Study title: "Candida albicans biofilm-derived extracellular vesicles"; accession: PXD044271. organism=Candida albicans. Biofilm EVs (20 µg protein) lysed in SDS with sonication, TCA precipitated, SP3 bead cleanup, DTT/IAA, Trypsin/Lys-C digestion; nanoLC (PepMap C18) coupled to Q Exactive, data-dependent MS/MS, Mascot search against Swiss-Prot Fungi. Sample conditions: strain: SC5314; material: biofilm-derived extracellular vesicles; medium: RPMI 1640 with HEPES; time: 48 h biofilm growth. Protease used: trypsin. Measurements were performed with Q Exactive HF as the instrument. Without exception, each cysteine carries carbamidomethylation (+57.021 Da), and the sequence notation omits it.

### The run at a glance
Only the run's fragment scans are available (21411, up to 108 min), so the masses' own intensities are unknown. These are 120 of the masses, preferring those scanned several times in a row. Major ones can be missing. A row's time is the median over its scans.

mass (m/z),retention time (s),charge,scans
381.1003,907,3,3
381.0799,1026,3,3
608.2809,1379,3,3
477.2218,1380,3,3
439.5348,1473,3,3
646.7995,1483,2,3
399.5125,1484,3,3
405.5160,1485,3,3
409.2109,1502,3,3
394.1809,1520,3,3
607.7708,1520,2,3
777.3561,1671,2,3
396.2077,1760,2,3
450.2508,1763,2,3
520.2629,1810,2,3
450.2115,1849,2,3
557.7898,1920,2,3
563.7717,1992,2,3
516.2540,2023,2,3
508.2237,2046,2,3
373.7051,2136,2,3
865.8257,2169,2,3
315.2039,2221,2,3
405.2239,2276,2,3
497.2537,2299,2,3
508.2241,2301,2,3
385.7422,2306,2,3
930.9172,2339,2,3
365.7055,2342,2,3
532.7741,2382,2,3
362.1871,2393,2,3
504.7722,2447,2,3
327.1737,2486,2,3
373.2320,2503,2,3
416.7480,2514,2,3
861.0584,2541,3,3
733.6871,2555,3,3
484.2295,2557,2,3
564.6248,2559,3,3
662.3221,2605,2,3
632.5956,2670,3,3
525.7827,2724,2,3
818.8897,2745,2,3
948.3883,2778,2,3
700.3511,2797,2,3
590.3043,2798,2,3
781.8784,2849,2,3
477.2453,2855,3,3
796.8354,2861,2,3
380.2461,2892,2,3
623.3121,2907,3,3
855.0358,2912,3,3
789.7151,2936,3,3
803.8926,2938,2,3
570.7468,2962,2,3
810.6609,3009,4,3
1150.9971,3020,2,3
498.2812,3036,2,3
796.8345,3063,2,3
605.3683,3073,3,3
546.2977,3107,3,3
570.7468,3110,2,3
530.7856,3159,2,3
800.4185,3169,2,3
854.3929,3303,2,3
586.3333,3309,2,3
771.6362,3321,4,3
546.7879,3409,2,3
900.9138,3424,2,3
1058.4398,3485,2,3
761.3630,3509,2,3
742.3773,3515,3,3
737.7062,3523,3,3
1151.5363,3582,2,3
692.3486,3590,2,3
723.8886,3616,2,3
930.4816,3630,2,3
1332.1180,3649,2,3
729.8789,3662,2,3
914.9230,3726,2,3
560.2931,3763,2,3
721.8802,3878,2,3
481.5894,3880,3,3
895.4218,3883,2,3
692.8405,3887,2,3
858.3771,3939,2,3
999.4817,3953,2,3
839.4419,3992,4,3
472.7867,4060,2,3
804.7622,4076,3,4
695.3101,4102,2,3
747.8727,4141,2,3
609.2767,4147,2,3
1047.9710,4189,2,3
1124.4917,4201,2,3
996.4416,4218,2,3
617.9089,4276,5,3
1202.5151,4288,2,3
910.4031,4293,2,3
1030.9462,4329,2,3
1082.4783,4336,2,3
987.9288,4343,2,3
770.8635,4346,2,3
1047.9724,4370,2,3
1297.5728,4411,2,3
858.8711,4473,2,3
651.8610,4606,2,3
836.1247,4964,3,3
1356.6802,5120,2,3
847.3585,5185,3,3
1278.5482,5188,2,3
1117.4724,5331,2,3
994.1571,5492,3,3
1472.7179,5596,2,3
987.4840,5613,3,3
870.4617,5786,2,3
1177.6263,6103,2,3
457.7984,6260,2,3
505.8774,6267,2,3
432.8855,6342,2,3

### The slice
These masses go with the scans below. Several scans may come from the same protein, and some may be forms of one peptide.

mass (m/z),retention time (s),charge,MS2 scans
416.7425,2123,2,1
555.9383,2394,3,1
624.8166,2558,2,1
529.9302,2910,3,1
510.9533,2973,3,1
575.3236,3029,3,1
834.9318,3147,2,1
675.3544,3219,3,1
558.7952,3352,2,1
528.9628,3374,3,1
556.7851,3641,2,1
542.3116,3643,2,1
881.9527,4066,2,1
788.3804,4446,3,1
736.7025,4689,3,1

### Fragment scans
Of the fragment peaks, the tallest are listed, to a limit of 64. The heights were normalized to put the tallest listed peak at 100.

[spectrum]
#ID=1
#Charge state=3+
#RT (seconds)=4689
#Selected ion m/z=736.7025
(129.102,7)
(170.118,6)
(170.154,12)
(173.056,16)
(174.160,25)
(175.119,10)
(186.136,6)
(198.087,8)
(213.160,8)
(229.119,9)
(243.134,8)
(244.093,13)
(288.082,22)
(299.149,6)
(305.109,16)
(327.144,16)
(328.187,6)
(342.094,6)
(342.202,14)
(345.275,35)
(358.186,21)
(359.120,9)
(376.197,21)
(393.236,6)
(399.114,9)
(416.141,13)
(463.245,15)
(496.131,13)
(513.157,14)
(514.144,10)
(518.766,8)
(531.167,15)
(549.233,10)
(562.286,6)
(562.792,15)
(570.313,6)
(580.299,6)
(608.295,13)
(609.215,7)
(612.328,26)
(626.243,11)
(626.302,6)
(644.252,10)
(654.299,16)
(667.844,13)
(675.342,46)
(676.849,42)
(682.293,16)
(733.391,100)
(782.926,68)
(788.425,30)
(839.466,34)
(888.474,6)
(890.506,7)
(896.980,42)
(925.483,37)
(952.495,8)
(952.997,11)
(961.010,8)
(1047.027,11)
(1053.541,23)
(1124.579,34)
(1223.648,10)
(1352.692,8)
Candidate: N(+0.98)GDQDLVLEVAQHLGENTVR
Probability: 98%
From: ATP synthase subunit beta (ATP2, A0A1D8PKZ9)
What each peak is: 733.391 is y13^2+; 782.926 is y14^2+; 675.342 is y6; 896.980 is y16^2+; 676.849 is y12^2+; 925.483 is y8; 839.466 is y15^2+; 1124.579 is y10; 788.425 is y7; 612.328 is y11^2+; 1053.541 is y9; 288.082 is b3; 173.056 is b2; 463.245 is y8^2+; 562.792 is y10^2+; 531.167 is b5; 513.157 is b5-H2O; 342.202 is internal VLE; 667.844 is y12-H2O^2+; 244.093 is internal DQ; 416.141 is b4; 1047.027 is y19^2+; 952.997 is y17-NH3^2+ 13C; 626.243 is b6-H2O; 175.119 is y1; 644.252 is b6; 514.144 is b5-NH3; 1223.648 is y11; 359.120 is internal DQD; 399.114 is b4-NH3; 229.119 is internal DL; 243.134 is internal LE; 961.010 is y17^2+; 213.160 is internal LV; 1352.692 is y12; 518.766 is y9-NH3^2+; 952.495 is y17-NH3^2+; 328.187 is internal DLV; 888.474 is y16-NH3^2+

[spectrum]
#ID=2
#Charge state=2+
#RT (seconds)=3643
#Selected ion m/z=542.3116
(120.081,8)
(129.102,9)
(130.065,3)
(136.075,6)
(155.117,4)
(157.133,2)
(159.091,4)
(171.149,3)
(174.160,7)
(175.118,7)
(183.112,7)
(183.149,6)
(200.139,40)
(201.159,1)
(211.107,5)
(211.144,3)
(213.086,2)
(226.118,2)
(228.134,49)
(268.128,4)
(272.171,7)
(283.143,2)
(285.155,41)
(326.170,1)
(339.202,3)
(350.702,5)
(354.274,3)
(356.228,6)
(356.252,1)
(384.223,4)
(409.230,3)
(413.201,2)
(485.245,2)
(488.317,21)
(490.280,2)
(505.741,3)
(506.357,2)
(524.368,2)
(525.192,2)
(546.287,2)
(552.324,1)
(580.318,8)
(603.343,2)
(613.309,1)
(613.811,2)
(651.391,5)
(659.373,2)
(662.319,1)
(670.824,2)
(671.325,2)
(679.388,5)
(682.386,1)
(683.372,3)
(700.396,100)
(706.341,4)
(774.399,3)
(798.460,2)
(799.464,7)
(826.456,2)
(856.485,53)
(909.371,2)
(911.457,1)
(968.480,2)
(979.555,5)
Candidate: NLGVPDLSLR
Probability: 99%
From: Corticosteroid-binding protein (CBP1, P31225)
What each peak is: 700.396 is y6; 856.485 is y8; 228.134 is b2; 285.155 is b3; 200.139 is a2; 488.317 is y4; 175.118 is y1; 799.464 is y7; 356.228 is a4; 211.107 is b2-NH3; 350.702 is y6^2+; 384.223 is b4; 268.128 is b3-NH3; 683.372 is y6-NH3; 603.343 is y5; 413.201 is internal PDLS; 213.086 is internal PD; 682.386 is y6-H2O; 326.170 is internal PDL

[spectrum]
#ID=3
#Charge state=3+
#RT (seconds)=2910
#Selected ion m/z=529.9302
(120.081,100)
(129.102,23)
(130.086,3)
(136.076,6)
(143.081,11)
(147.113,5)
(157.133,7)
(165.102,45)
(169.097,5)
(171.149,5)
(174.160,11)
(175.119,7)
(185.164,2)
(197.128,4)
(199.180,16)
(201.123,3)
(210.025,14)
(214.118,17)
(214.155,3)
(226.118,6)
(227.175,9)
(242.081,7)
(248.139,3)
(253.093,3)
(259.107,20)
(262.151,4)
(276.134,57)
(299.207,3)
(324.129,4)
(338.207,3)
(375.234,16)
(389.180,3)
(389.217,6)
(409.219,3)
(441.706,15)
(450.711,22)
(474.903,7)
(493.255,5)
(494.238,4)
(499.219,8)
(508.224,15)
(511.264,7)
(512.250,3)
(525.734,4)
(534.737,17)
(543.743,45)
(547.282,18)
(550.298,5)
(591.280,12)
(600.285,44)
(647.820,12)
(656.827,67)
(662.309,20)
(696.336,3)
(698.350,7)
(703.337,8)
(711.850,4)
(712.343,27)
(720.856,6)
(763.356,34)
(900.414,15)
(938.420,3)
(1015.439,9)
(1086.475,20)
Candidate: FQIIADHTDGDLSR
Probability: 99%
From: Corticosteroid-binding protein (CBP1, P31225)
What each peak is: 120.081 is F immonium; 656.827 is y12^2+; 276.134 is b2; 543.743 is y10^2+; 600.285 is y11^2+; 763.356 is y7; 712.343 is y13-NH3^2+; 450.711 is y8^2+; 1086.475 is y10; 259.107 is b2-NH3; 662.309 is y6; 547.282 is y5; 534.737 is y10-H2O^2+; 199.180 is internal II-CO; 375.234 is y3; 900.414 is y8; 441.706 is y8-H2O^2+; 508.224 is y9^2+; 591.280 is y11-H2O^2+; 647.820 is y12-H2O^2+; 227.175 is internal II; 1015.439 is y9; 499.219 is y9-H2O^2+; 175.119 is y1; 389.217 is b3; 720.856 is y13^2+; 711.850 is y13-H2O^2+; 262.151 is y2; 324.129 is internal ADH; 248.139 is a2; 201.123 is internal LS; 512.250 is b9-H2O^2+; 253.093 is internal DH

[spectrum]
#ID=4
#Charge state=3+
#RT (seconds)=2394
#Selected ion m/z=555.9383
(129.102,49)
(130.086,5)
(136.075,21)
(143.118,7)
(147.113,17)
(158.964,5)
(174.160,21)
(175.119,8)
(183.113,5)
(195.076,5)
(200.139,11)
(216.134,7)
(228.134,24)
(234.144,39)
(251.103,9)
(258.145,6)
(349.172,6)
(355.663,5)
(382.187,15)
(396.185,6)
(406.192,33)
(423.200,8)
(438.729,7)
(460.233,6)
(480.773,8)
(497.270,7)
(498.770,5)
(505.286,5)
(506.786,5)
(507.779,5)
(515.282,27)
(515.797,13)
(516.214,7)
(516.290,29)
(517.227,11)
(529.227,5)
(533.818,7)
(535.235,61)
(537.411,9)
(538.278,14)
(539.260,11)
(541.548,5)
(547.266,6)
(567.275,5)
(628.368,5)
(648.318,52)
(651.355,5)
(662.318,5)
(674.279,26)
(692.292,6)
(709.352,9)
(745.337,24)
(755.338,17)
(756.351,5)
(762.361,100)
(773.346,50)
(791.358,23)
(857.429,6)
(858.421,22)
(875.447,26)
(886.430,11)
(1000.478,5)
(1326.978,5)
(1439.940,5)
Candidate: EM(+15.99)KETGVINLEGDSK
Probability: 99%
From: ATP synthase subunit beta (ATP2, A0A1D8PKZ9)
What each peak is: 762.361 is y7; 535.235 is y5; 648.318 is y6; 773.346 is b7-H2O; 129.102 is y1-H2O; 234.144 is y2; 406.192 is y4; 674.279 is b6-H2O; 875.447 is y8; 228.134 is internal IN; 745.337 is y7-NH3; 791.358 is b7; 858.421 is y8-NH3; 147.113 is y1; 886.430 is b8-H2O; 200.139 is internal IN-CO; 517.227 is y5-H2O; 516.214 is b4-H2O; 216.134 is y2-H2O; 857.429 is y8-H2O; 396.185 is b7^2+; 258.145 is internal KE; 349.172 is y3; 692.292 is b6; 1000.478 is b9-H2O; 130.086 is y1-NH3

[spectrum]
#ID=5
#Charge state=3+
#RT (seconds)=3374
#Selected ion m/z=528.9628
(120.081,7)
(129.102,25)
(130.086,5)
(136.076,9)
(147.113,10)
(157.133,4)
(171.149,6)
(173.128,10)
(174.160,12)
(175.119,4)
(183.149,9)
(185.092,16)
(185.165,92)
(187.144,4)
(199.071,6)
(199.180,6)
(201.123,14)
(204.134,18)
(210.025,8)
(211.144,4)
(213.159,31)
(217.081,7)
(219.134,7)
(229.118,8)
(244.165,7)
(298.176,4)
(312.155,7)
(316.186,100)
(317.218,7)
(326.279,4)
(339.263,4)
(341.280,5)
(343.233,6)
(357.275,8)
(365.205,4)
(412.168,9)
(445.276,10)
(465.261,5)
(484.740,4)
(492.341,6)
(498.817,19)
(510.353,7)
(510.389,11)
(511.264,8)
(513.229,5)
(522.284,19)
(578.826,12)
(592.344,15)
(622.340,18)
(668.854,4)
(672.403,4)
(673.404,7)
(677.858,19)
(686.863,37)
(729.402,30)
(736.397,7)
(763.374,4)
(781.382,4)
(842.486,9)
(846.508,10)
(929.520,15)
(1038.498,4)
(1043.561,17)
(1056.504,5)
Candidate: LVESINSIHFGALGK
Probability: 99%
From: Corticosteroid-binding protein (CBP1, P31225)
What each peak is: 185.165 is a2; 686.863 is y13^2+; 213.159 is b2; 729.402 is y7; 129.102 is y1-H2O; 677.858 is y13-H2O^2+; 522.284 is y10^2+; 622.340 is y12^2+; 204.134 is y2; 1043.561 is y10; 929.520 is y9; 592.344 is y6; 201.123 is internal SI; 578.826 is y11^2+; 173.128 is internal SI-CO; 445.276 is y5; 147.113 is y1; 842.486 is y8; 229.118 is internal VE; 120.081 is F immonium; 736.397 is y14^2+; 317.218 is y3; 217.081 is internal ES; 199.071 is internal ES-H2O; 130.086 is y1-NH3; 465.261 is y9^2+; 365.205 is y7^2+

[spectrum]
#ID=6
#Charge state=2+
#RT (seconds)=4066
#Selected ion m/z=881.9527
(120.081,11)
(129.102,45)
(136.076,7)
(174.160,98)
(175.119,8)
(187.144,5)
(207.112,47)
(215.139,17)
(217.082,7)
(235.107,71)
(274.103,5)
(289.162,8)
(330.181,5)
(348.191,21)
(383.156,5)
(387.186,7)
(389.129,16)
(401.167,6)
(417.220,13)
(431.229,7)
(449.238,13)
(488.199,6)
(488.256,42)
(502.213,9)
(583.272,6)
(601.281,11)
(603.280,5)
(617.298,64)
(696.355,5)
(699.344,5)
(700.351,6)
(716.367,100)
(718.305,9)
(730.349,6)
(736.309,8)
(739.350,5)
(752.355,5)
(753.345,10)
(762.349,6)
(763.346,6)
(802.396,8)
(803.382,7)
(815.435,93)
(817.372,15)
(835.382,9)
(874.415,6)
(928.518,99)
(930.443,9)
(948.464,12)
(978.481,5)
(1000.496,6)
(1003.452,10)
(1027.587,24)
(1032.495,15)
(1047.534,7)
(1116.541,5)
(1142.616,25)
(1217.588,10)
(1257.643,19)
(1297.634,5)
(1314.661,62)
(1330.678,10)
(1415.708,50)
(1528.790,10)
Candidate: SFLTGDDVLVVEAQNR
Probability: 99%
From: Corticosteroid-binding protein (CBP1, P31225)
What each peak is: 716.367 is y6; 928.518 is y8; 815.435 is y7; 235.107 is b2; 617.298 is y5; 1314.661 is y12; 1415.708 is y13; 207.112 is a2; 488.256 is y4; 1142.616 is y10; 1027.587 is y9; 348.191 is b3; 1257.643 is y11; 215.139 is internal LT; 389.129 is internal TGDD; 817.372 is b8-H2O; 449.238 is b4; 417.220 is y3; 948.464 is b9; 120.081 is F immonium; 1528.790 is y14; 835.382 is b8; 718.305 is b7-H2O; 736.309 is b7; 289.162 is y2; 175.119 is y1; 431.229 is b4-H2O; 387.186 is internal LTGD; 1047.534 is b10; 274.103 is internal TGD; 699.344 is y6-NH3; 187.144 is internal LT-CO; 603.280 is b6-H2O; 330.181 is b3-H2O; 1297.634 is y12-NH3

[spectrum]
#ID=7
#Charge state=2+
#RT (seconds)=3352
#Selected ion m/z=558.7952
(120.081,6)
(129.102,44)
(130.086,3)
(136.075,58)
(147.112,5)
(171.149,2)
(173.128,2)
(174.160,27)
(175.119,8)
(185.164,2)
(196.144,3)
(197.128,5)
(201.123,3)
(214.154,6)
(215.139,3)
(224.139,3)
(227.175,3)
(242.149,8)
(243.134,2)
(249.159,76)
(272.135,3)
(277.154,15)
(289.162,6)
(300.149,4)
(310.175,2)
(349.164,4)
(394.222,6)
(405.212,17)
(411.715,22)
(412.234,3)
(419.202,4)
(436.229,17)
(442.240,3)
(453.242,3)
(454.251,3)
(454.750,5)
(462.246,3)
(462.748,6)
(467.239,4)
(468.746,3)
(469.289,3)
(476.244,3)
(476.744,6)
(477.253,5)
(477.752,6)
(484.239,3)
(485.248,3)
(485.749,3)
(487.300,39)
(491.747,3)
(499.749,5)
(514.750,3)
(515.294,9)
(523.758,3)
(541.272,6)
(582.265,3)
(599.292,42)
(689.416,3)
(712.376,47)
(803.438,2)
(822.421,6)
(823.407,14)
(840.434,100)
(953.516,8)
Candidate: YIQLYFNR
Probability: 99%
From: Corticosteroid-binding protein (CBP1, P31225)
What each peak is: 840.434 is y6; 249.159 is a2; 136.075 is Y immonium; 712.376 is y5; 599.292 is y4; 405.212 is b3; 436.229 is y3; 277.154 is b2; 823.407 is y6-NH3; 242.149 is internal IQ; 175.119 is y1; 953.516 is y7; 120.081 is F immonium; 289.162 is y2; 214.154 is internal IQ-CO; 300.149 is y4^2+; 419.202 is y3-NH3; 272.135 is y2-NH3; 468.746 is y7-NH3^2+; 582.265 is y4-NH3

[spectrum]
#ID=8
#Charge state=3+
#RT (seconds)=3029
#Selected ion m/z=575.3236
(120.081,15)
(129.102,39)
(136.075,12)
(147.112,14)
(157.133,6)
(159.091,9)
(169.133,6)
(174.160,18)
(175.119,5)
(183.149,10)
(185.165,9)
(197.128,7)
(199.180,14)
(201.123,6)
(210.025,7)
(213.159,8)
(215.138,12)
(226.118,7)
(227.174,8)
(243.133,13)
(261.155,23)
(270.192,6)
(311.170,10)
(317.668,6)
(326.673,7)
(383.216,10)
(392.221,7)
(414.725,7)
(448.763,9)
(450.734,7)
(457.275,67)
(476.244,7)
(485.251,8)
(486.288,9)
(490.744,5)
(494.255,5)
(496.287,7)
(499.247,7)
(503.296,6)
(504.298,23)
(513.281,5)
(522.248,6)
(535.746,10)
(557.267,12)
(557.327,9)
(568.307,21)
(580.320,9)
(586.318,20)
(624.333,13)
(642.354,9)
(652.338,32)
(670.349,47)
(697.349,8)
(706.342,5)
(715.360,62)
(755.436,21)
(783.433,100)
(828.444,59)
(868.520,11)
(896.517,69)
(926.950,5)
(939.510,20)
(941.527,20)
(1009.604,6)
Candidate: RIPESSLLLEEPVNK
Probability: 99%
From: Corticosteroid-binding protein (CBP1, P31225)
What each peak is: 783.433 is b7; 896.517 is b8; 457.275 is y4; 715.360 is y6; 828.444 is y7; 670.349 is b6; 129.102 is y1-H2O; 652.338 is b6-H2O; 261.155 is y2; 568.307 is y5-H2O; 755.436 is a7; 941.527 is y8; 586.318 is y5; 147.112 is y1; 199.180 is internal LL-CO; 243.133 is internal LE; 215.138 is internal LE-CO; 868.520 is a8; 383.216 is b7-H2O^2+; 311.170 is internal PVN; 642.354 is a6; 448.763 is b8^2+; 697.349 is y6-H2O; 227.174 is internal LL; 197.128 is internal PV; 326.673 is b6-H2O^2+; 392.221 is b7^2+; 414.725 is y7^2+; 496.287 is b4; 1009.604 is b9; 169.133 is internal PV-CO; 270.192 is b2; 201.123 is internal SL; 175.119 is b3-H2O^2+

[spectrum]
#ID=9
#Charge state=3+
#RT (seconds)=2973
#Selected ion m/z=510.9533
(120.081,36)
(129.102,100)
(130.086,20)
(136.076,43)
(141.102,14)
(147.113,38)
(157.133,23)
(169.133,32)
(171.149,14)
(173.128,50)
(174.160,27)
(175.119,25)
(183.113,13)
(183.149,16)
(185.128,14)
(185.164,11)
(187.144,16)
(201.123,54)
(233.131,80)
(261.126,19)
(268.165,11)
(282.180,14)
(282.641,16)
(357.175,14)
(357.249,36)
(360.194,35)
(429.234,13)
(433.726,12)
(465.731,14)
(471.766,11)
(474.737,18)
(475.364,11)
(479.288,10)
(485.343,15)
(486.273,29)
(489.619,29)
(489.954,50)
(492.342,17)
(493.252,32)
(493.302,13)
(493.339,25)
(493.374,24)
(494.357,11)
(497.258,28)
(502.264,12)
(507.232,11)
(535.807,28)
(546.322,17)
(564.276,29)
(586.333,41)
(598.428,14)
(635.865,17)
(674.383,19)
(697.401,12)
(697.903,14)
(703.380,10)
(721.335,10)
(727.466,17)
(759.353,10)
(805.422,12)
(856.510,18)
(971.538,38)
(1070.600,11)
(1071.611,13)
Candidate: M(+15.99)LVTVDEELKPIK
Probability: 99%
From: 26S proteasome regulatory subunit RPN1 (RPN1, A0A1D8PFL7)
What each peak is: 129.102 is y1-H2O; 233.131 is a2; 489.954 is p-CH4SO^3+ 13C; 586.333 is y10^2+; 147.113 is y1; 971.538 is y8; 357.249 is y3; 360.194 is b3; 489.619 is p-CH4SO^3+; 486.273 is y8^2+; 535.807 is y9^2+; 130.086 is y1-NH3; 261.126 is b2; 856.510 is y7; 635.865 is y11^2+; 727.466 is y6; 485.343 is y4; 598.428 is y5; 1071.611 is y9 13C; 1070.600 is y9

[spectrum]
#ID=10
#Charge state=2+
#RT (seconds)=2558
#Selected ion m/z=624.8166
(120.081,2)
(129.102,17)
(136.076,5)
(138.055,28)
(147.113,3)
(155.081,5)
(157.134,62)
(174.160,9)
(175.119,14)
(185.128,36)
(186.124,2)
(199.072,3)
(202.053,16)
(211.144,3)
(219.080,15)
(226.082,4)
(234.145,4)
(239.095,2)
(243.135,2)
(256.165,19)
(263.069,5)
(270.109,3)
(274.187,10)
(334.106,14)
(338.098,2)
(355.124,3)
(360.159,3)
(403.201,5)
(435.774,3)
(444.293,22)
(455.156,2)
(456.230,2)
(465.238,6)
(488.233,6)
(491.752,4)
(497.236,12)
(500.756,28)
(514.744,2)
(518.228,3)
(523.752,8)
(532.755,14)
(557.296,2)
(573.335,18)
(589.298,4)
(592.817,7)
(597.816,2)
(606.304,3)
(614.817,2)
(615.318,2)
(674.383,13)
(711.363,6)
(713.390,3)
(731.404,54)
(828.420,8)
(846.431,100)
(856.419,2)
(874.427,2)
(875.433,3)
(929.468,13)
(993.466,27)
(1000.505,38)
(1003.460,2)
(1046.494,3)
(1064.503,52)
Candidate: AIAM(+15.99)DGTEGLVR
Probability: 99%
From: ATP synthase subunit beta (ATP2, A0A1D8PKZ9)
What each peak is: 846.431 is y8; 157.134 is a2; 731.404 is y7; 1064.503 is y10; 1000.505 is y10-CH4SO; 185.128 is b2; 500.756 is y10-CH4SO^2+; 993.466 is y9; 444.293 is y4; 256.165 is b3; 573.335 is y5; 219.080 is internal AM(+15.99); 175.119 is y1; 532.755 is y10^2+; 334.106 is internal AM(+15.99)D; 929.468 is y9-CH4SO; 674.383 is y6; 497.236 is y9^2+; 274.187 is y2; 523.752 is y10-H2O^2+; 828.420 is y8-H2O; 592.817 is p-CH4SO^2+; 465.238 is y9-CH4SO^2+; 488.233 is y9-H2O^2+; 263.069 is internal M(+15.99)D; 403.201 is b4; 589.298 is y11^2+; 518.228 is b5; 1046.494 is y10-H2O; 713.390 is y7-H2O; 557.296 is y11-CH4SO^2+

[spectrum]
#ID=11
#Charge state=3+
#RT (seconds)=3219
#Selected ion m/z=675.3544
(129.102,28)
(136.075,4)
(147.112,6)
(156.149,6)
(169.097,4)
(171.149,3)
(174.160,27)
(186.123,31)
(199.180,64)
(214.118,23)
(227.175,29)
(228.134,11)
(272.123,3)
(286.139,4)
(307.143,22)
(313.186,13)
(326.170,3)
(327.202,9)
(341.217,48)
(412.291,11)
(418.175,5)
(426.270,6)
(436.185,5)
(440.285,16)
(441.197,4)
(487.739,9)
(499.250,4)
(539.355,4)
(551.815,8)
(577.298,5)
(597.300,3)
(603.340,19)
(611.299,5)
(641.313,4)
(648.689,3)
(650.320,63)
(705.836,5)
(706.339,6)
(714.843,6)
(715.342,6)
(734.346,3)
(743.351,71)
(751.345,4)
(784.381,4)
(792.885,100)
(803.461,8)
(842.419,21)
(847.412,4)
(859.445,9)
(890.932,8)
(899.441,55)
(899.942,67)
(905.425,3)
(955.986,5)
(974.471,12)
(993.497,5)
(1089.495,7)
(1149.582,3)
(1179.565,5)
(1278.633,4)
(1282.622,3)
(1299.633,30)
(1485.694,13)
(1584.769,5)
Candidate: IINVVGEPIDDRGPIECK
Probability: 99%
From: ATP synthase subunit beta (ATP2, A0A1D8PKZ9)
What each peak is: 792.885 is y14^2+; 743.351 is y13^2+; 899.942 is y16^2+ 13C; 199.180 is a2; 650.320 is y11^2+; 899.441 is y16^2+; 341.217 is b3; 186.123 is internal NV-CO; 1299.633 is y11; 227.175 is b2; 129.102 is y1-H2O; 214.118 is internal NV; 307.143 is y2; 842.419 is y15^2+; 440.285 is b4; 313.186 is internal NVV; 1485.694 is y13; 974.471 is y8; 228.134 is internal IN; 412.291 is a4; 487.739 is y8^2+; 327.202 is internal INV; 859.445 is y7; 890.932 is y16-NH3^2+; 1089.495 is y9; 426.270 is internal INVV; 715.342 is y12^2+ 13C; 147.112 is y1; 706.339 is y12-H2O^2+ 13C; 714.843 is y12^2+; 705.836 is y12-H2O^2+; 955.986 is y17^2+; 436.185 is y3; 418.175 is y3-H2O; 1584.769 is y14; 286.139 is internal VGE; 641.313 is y11-H2O^2+; 539.355 is b5; 441.197 is internal PIDD; 326.170 is internal PID; 597.300 is internal PIDDR; 734.346 is y13-H2O^2+

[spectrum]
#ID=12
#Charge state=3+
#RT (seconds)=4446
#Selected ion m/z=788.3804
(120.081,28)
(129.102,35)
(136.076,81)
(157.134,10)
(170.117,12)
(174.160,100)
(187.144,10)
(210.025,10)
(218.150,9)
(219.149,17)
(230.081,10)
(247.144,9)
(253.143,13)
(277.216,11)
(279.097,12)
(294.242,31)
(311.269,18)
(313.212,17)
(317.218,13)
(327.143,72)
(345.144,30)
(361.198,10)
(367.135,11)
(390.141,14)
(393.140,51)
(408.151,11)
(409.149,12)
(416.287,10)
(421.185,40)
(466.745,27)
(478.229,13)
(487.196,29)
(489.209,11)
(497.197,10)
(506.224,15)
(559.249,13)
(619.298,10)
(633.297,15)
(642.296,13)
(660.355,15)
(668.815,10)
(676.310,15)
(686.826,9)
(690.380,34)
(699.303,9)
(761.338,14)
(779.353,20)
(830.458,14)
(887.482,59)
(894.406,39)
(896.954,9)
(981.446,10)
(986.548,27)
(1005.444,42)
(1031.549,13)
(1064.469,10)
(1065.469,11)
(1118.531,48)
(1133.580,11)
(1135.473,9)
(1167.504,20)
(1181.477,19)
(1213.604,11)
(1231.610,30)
Candidate: YDNLPENAFYM(+15.99)VGGIEDVVAK as its M+3 isotope
Probability: 99%
From: ATP synthase subunit beta (ATP2, A0A1D8PKZ9)
What each peak is: 136.076 is Y immonium; 887.482 is y9; 393.140 is b3; 129.102 is y1-H2O; 120.081 is F immonium; 986.548 is y10; 660.355 is y6; 506.224 is b4; 830.458 is y8; 478.229 is a4; 559.249 is internal PENAF; 317.218 is y3; 279.097 is b2; 1133.580 is y11; 1065.469 is b9 13C; 416.287 is y4; 1064.469 is b9; 218.150 is y2

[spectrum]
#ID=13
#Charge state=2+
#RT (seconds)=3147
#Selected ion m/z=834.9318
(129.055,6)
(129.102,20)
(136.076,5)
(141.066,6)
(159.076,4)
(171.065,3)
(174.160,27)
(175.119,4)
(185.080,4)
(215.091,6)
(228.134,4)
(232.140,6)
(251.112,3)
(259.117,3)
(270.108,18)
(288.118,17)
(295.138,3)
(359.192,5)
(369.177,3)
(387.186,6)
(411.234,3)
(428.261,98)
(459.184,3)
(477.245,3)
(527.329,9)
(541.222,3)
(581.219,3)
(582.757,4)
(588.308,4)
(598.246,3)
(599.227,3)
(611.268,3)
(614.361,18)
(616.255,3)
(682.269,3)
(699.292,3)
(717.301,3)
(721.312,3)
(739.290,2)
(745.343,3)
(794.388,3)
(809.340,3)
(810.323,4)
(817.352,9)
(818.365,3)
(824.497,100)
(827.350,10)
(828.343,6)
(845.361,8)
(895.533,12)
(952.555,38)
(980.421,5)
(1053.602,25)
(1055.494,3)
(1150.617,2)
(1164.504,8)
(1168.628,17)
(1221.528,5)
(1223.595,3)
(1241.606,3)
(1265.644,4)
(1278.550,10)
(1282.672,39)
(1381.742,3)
Candidate: GTEVNDTGAPISVPVGR
Probability: 99%
From: ATP synthase subunit beta (ATP2, A0A1D8PKZ9)
What each peak is: 824.497 is y8; 428.261 is y4; 1282.672 is y13; 952.555 is y10; 1053.602 is y11; 614.361 is y6; 270.108 is b3-H2O; 1168.628 is y12; 288.118 is b3; 895.533 is y9; 827.350 is b9-H2O; 527.329 is y5; 845.361 is b9; 232.140 is y2; 141.066 is b2-H2O; 387.186 is b4; 828.343 is b9-NH3; 359.192 is a4; 159.076 is b2; 175.119 is y1; 1265.644 is y13-NH3; 1381.742 is y14; 598.246 is b6-H2O; 1223.595 is b13-H2O; 369.177 is b4-H2O; 1241.606 is b13; 411.234 is y4-NH3; 599.227 is b6-NH3; 717.301 is b7; 699.292 is b7-H2O; 616.255 is b6; 1055.494 is b11; 1150.617 is y12-H2O

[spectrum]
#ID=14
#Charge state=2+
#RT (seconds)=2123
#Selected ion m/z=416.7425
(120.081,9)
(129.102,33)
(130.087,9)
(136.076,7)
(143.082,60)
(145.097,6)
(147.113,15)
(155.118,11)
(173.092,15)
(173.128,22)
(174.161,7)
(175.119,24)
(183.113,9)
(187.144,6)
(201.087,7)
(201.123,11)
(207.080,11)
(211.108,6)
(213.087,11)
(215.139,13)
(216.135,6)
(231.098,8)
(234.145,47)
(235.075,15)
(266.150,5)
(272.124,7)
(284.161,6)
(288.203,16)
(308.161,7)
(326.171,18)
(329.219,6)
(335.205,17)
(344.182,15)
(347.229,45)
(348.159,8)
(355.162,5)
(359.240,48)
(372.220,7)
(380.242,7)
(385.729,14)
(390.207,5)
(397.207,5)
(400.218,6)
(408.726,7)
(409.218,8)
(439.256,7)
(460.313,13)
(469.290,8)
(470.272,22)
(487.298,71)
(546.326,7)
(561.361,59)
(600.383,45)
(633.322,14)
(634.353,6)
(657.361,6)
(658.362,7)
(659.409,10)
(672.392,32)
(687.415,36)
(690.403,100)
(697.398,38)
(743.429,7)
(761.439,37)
Candidate: AAETILSK
Probability: 99%
From: Corticosteroid-binding protein (CBP1, P31225)
What each peak is: 690.403 is y6; 143.082 is b2; 561.361 is y5; 234.145 is y2; 347.229 is y3; 761.439 is y7; 129.102 is y1-H2O; 672.392 is y6-H2O; 326.171 is internal ETI-H2O; 147.113 is y1; 344.182 is internal ETI; 460.313 is y4; 130.087 is y1-NH3; 372.220 is y7-H2O^2+; 272.124 is b3; 743.429 is y7-H2O; 216.135 is y2-H2O; 329.219 is y3-H2O; 355.162 is b4-H2O

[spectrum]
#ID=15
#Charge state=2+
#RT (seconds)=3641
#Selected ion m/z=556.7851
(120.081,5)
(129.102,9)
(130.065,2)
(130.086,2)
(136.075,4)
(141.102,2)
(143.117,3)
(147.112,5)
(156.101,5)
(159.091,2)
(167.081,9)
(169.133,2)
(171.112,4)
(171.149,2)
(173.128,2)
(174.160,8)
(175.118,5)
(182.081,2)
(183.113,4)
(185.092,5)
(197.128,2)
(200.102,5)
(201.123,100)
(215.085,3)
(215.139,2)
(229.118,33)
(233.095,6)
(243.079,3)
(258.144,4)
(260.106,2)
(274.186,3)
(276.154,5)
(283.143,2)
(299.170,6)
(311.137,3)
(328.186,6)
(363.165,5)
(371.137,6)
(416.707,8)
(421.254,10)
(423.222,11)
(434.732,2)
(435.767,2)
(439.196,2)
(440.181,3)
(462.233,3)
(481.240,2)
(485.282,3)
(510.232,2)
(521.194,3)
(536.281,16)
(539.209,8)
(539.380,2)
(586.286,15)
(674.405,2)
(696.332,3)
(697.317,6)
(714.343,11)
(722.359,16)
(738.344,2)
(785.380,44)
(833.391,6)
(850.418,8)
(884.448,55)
Candidate: DIVAQYFEK
Probability: 99%
From: Corticosteroid-binding protein (CBP1, P31225)
What each peak is: 201.123 is a2; 884.448 is y7; 785.380 is y6; 229.118 is b2; 586.286 is y4; 714.343 is y5; 423.222 is y3; 129.102 is y1-H2O; 697.317 is y5-NH3; 328.186 is b3; 299.170 is internal VAQ; 120.081 is F immonium; 276.154 is y2; 147.112 is y1; 200.102 is internal AQ; 363.165 is internal AQY; 258.144 is y2-H2O; 171.112 is internal VA; 136.075 is Y immonium; 143.117 is internal VA-CO; 696.332 is y5-H2O; 440.181 is internal YFE; 311.137 is internal YF; 462.233 is internal VAQY; 283.143 is internal YF-CO; 439.196 is internal QYF; 130.086 is y1-NH3; 510.232 is internal AQYF

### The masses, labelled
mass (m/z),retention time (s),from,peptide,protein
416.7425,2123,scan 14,AAETILSK,CBP1
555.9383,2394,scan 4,EM(+15.99)KETGVINLEGDSK,ATP2
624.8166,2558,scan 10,AIAM(+15.99)DGTEGLVR,ATP2
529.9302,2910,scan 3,FQIIADHTDGDLSR,CBP1
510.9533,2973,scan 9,M(+15.99)LVTVDEELKPIK,RPN1
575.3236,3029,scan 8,RIPESSLLLEEPVNK,CBP1
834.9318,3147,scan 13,GTEVNDTGAPISVPVGR,ATP2
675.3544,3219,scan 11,IINVVGEPIDDRGPIECK,ATP2
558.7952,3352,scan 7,YIQLYFNR,CBP1
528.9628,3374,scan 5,LVESINSIHFGALGK,CBP1
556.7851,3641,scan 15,DIVAQYFEK,CBP1
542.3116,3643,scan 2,NLGVPDLSLR,CBP1
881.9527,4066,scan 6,SFLTGDDVLVVEAQNR,CBP1
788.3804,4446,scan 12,YDNLPENAFYM(+15.99)VGGIEDVVAK as its M+3 isotope,ATP2
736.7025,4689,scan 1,N(+0.98)GDQDLVLEVAQHLGENTVR,ATP2

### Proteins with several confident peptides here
- Scans 1, 4, 10, 11, 12 and 13: 6 peptides of ATP synthase subunit beta (ATP2, A0A1D8PKZ9). These scans cover residues 67-115, 121-138, 226-240 and 475-495 of its 504 residues.
- Scans 2, 3, 5, 6, 7, 8, 14 and 15: 8 peptides of Corticosteroid-binding protein (CBP1, P31225). These scans cover residues 21-44, 127-153, 214-228, 284-298 and 315-328 of its 489 residues.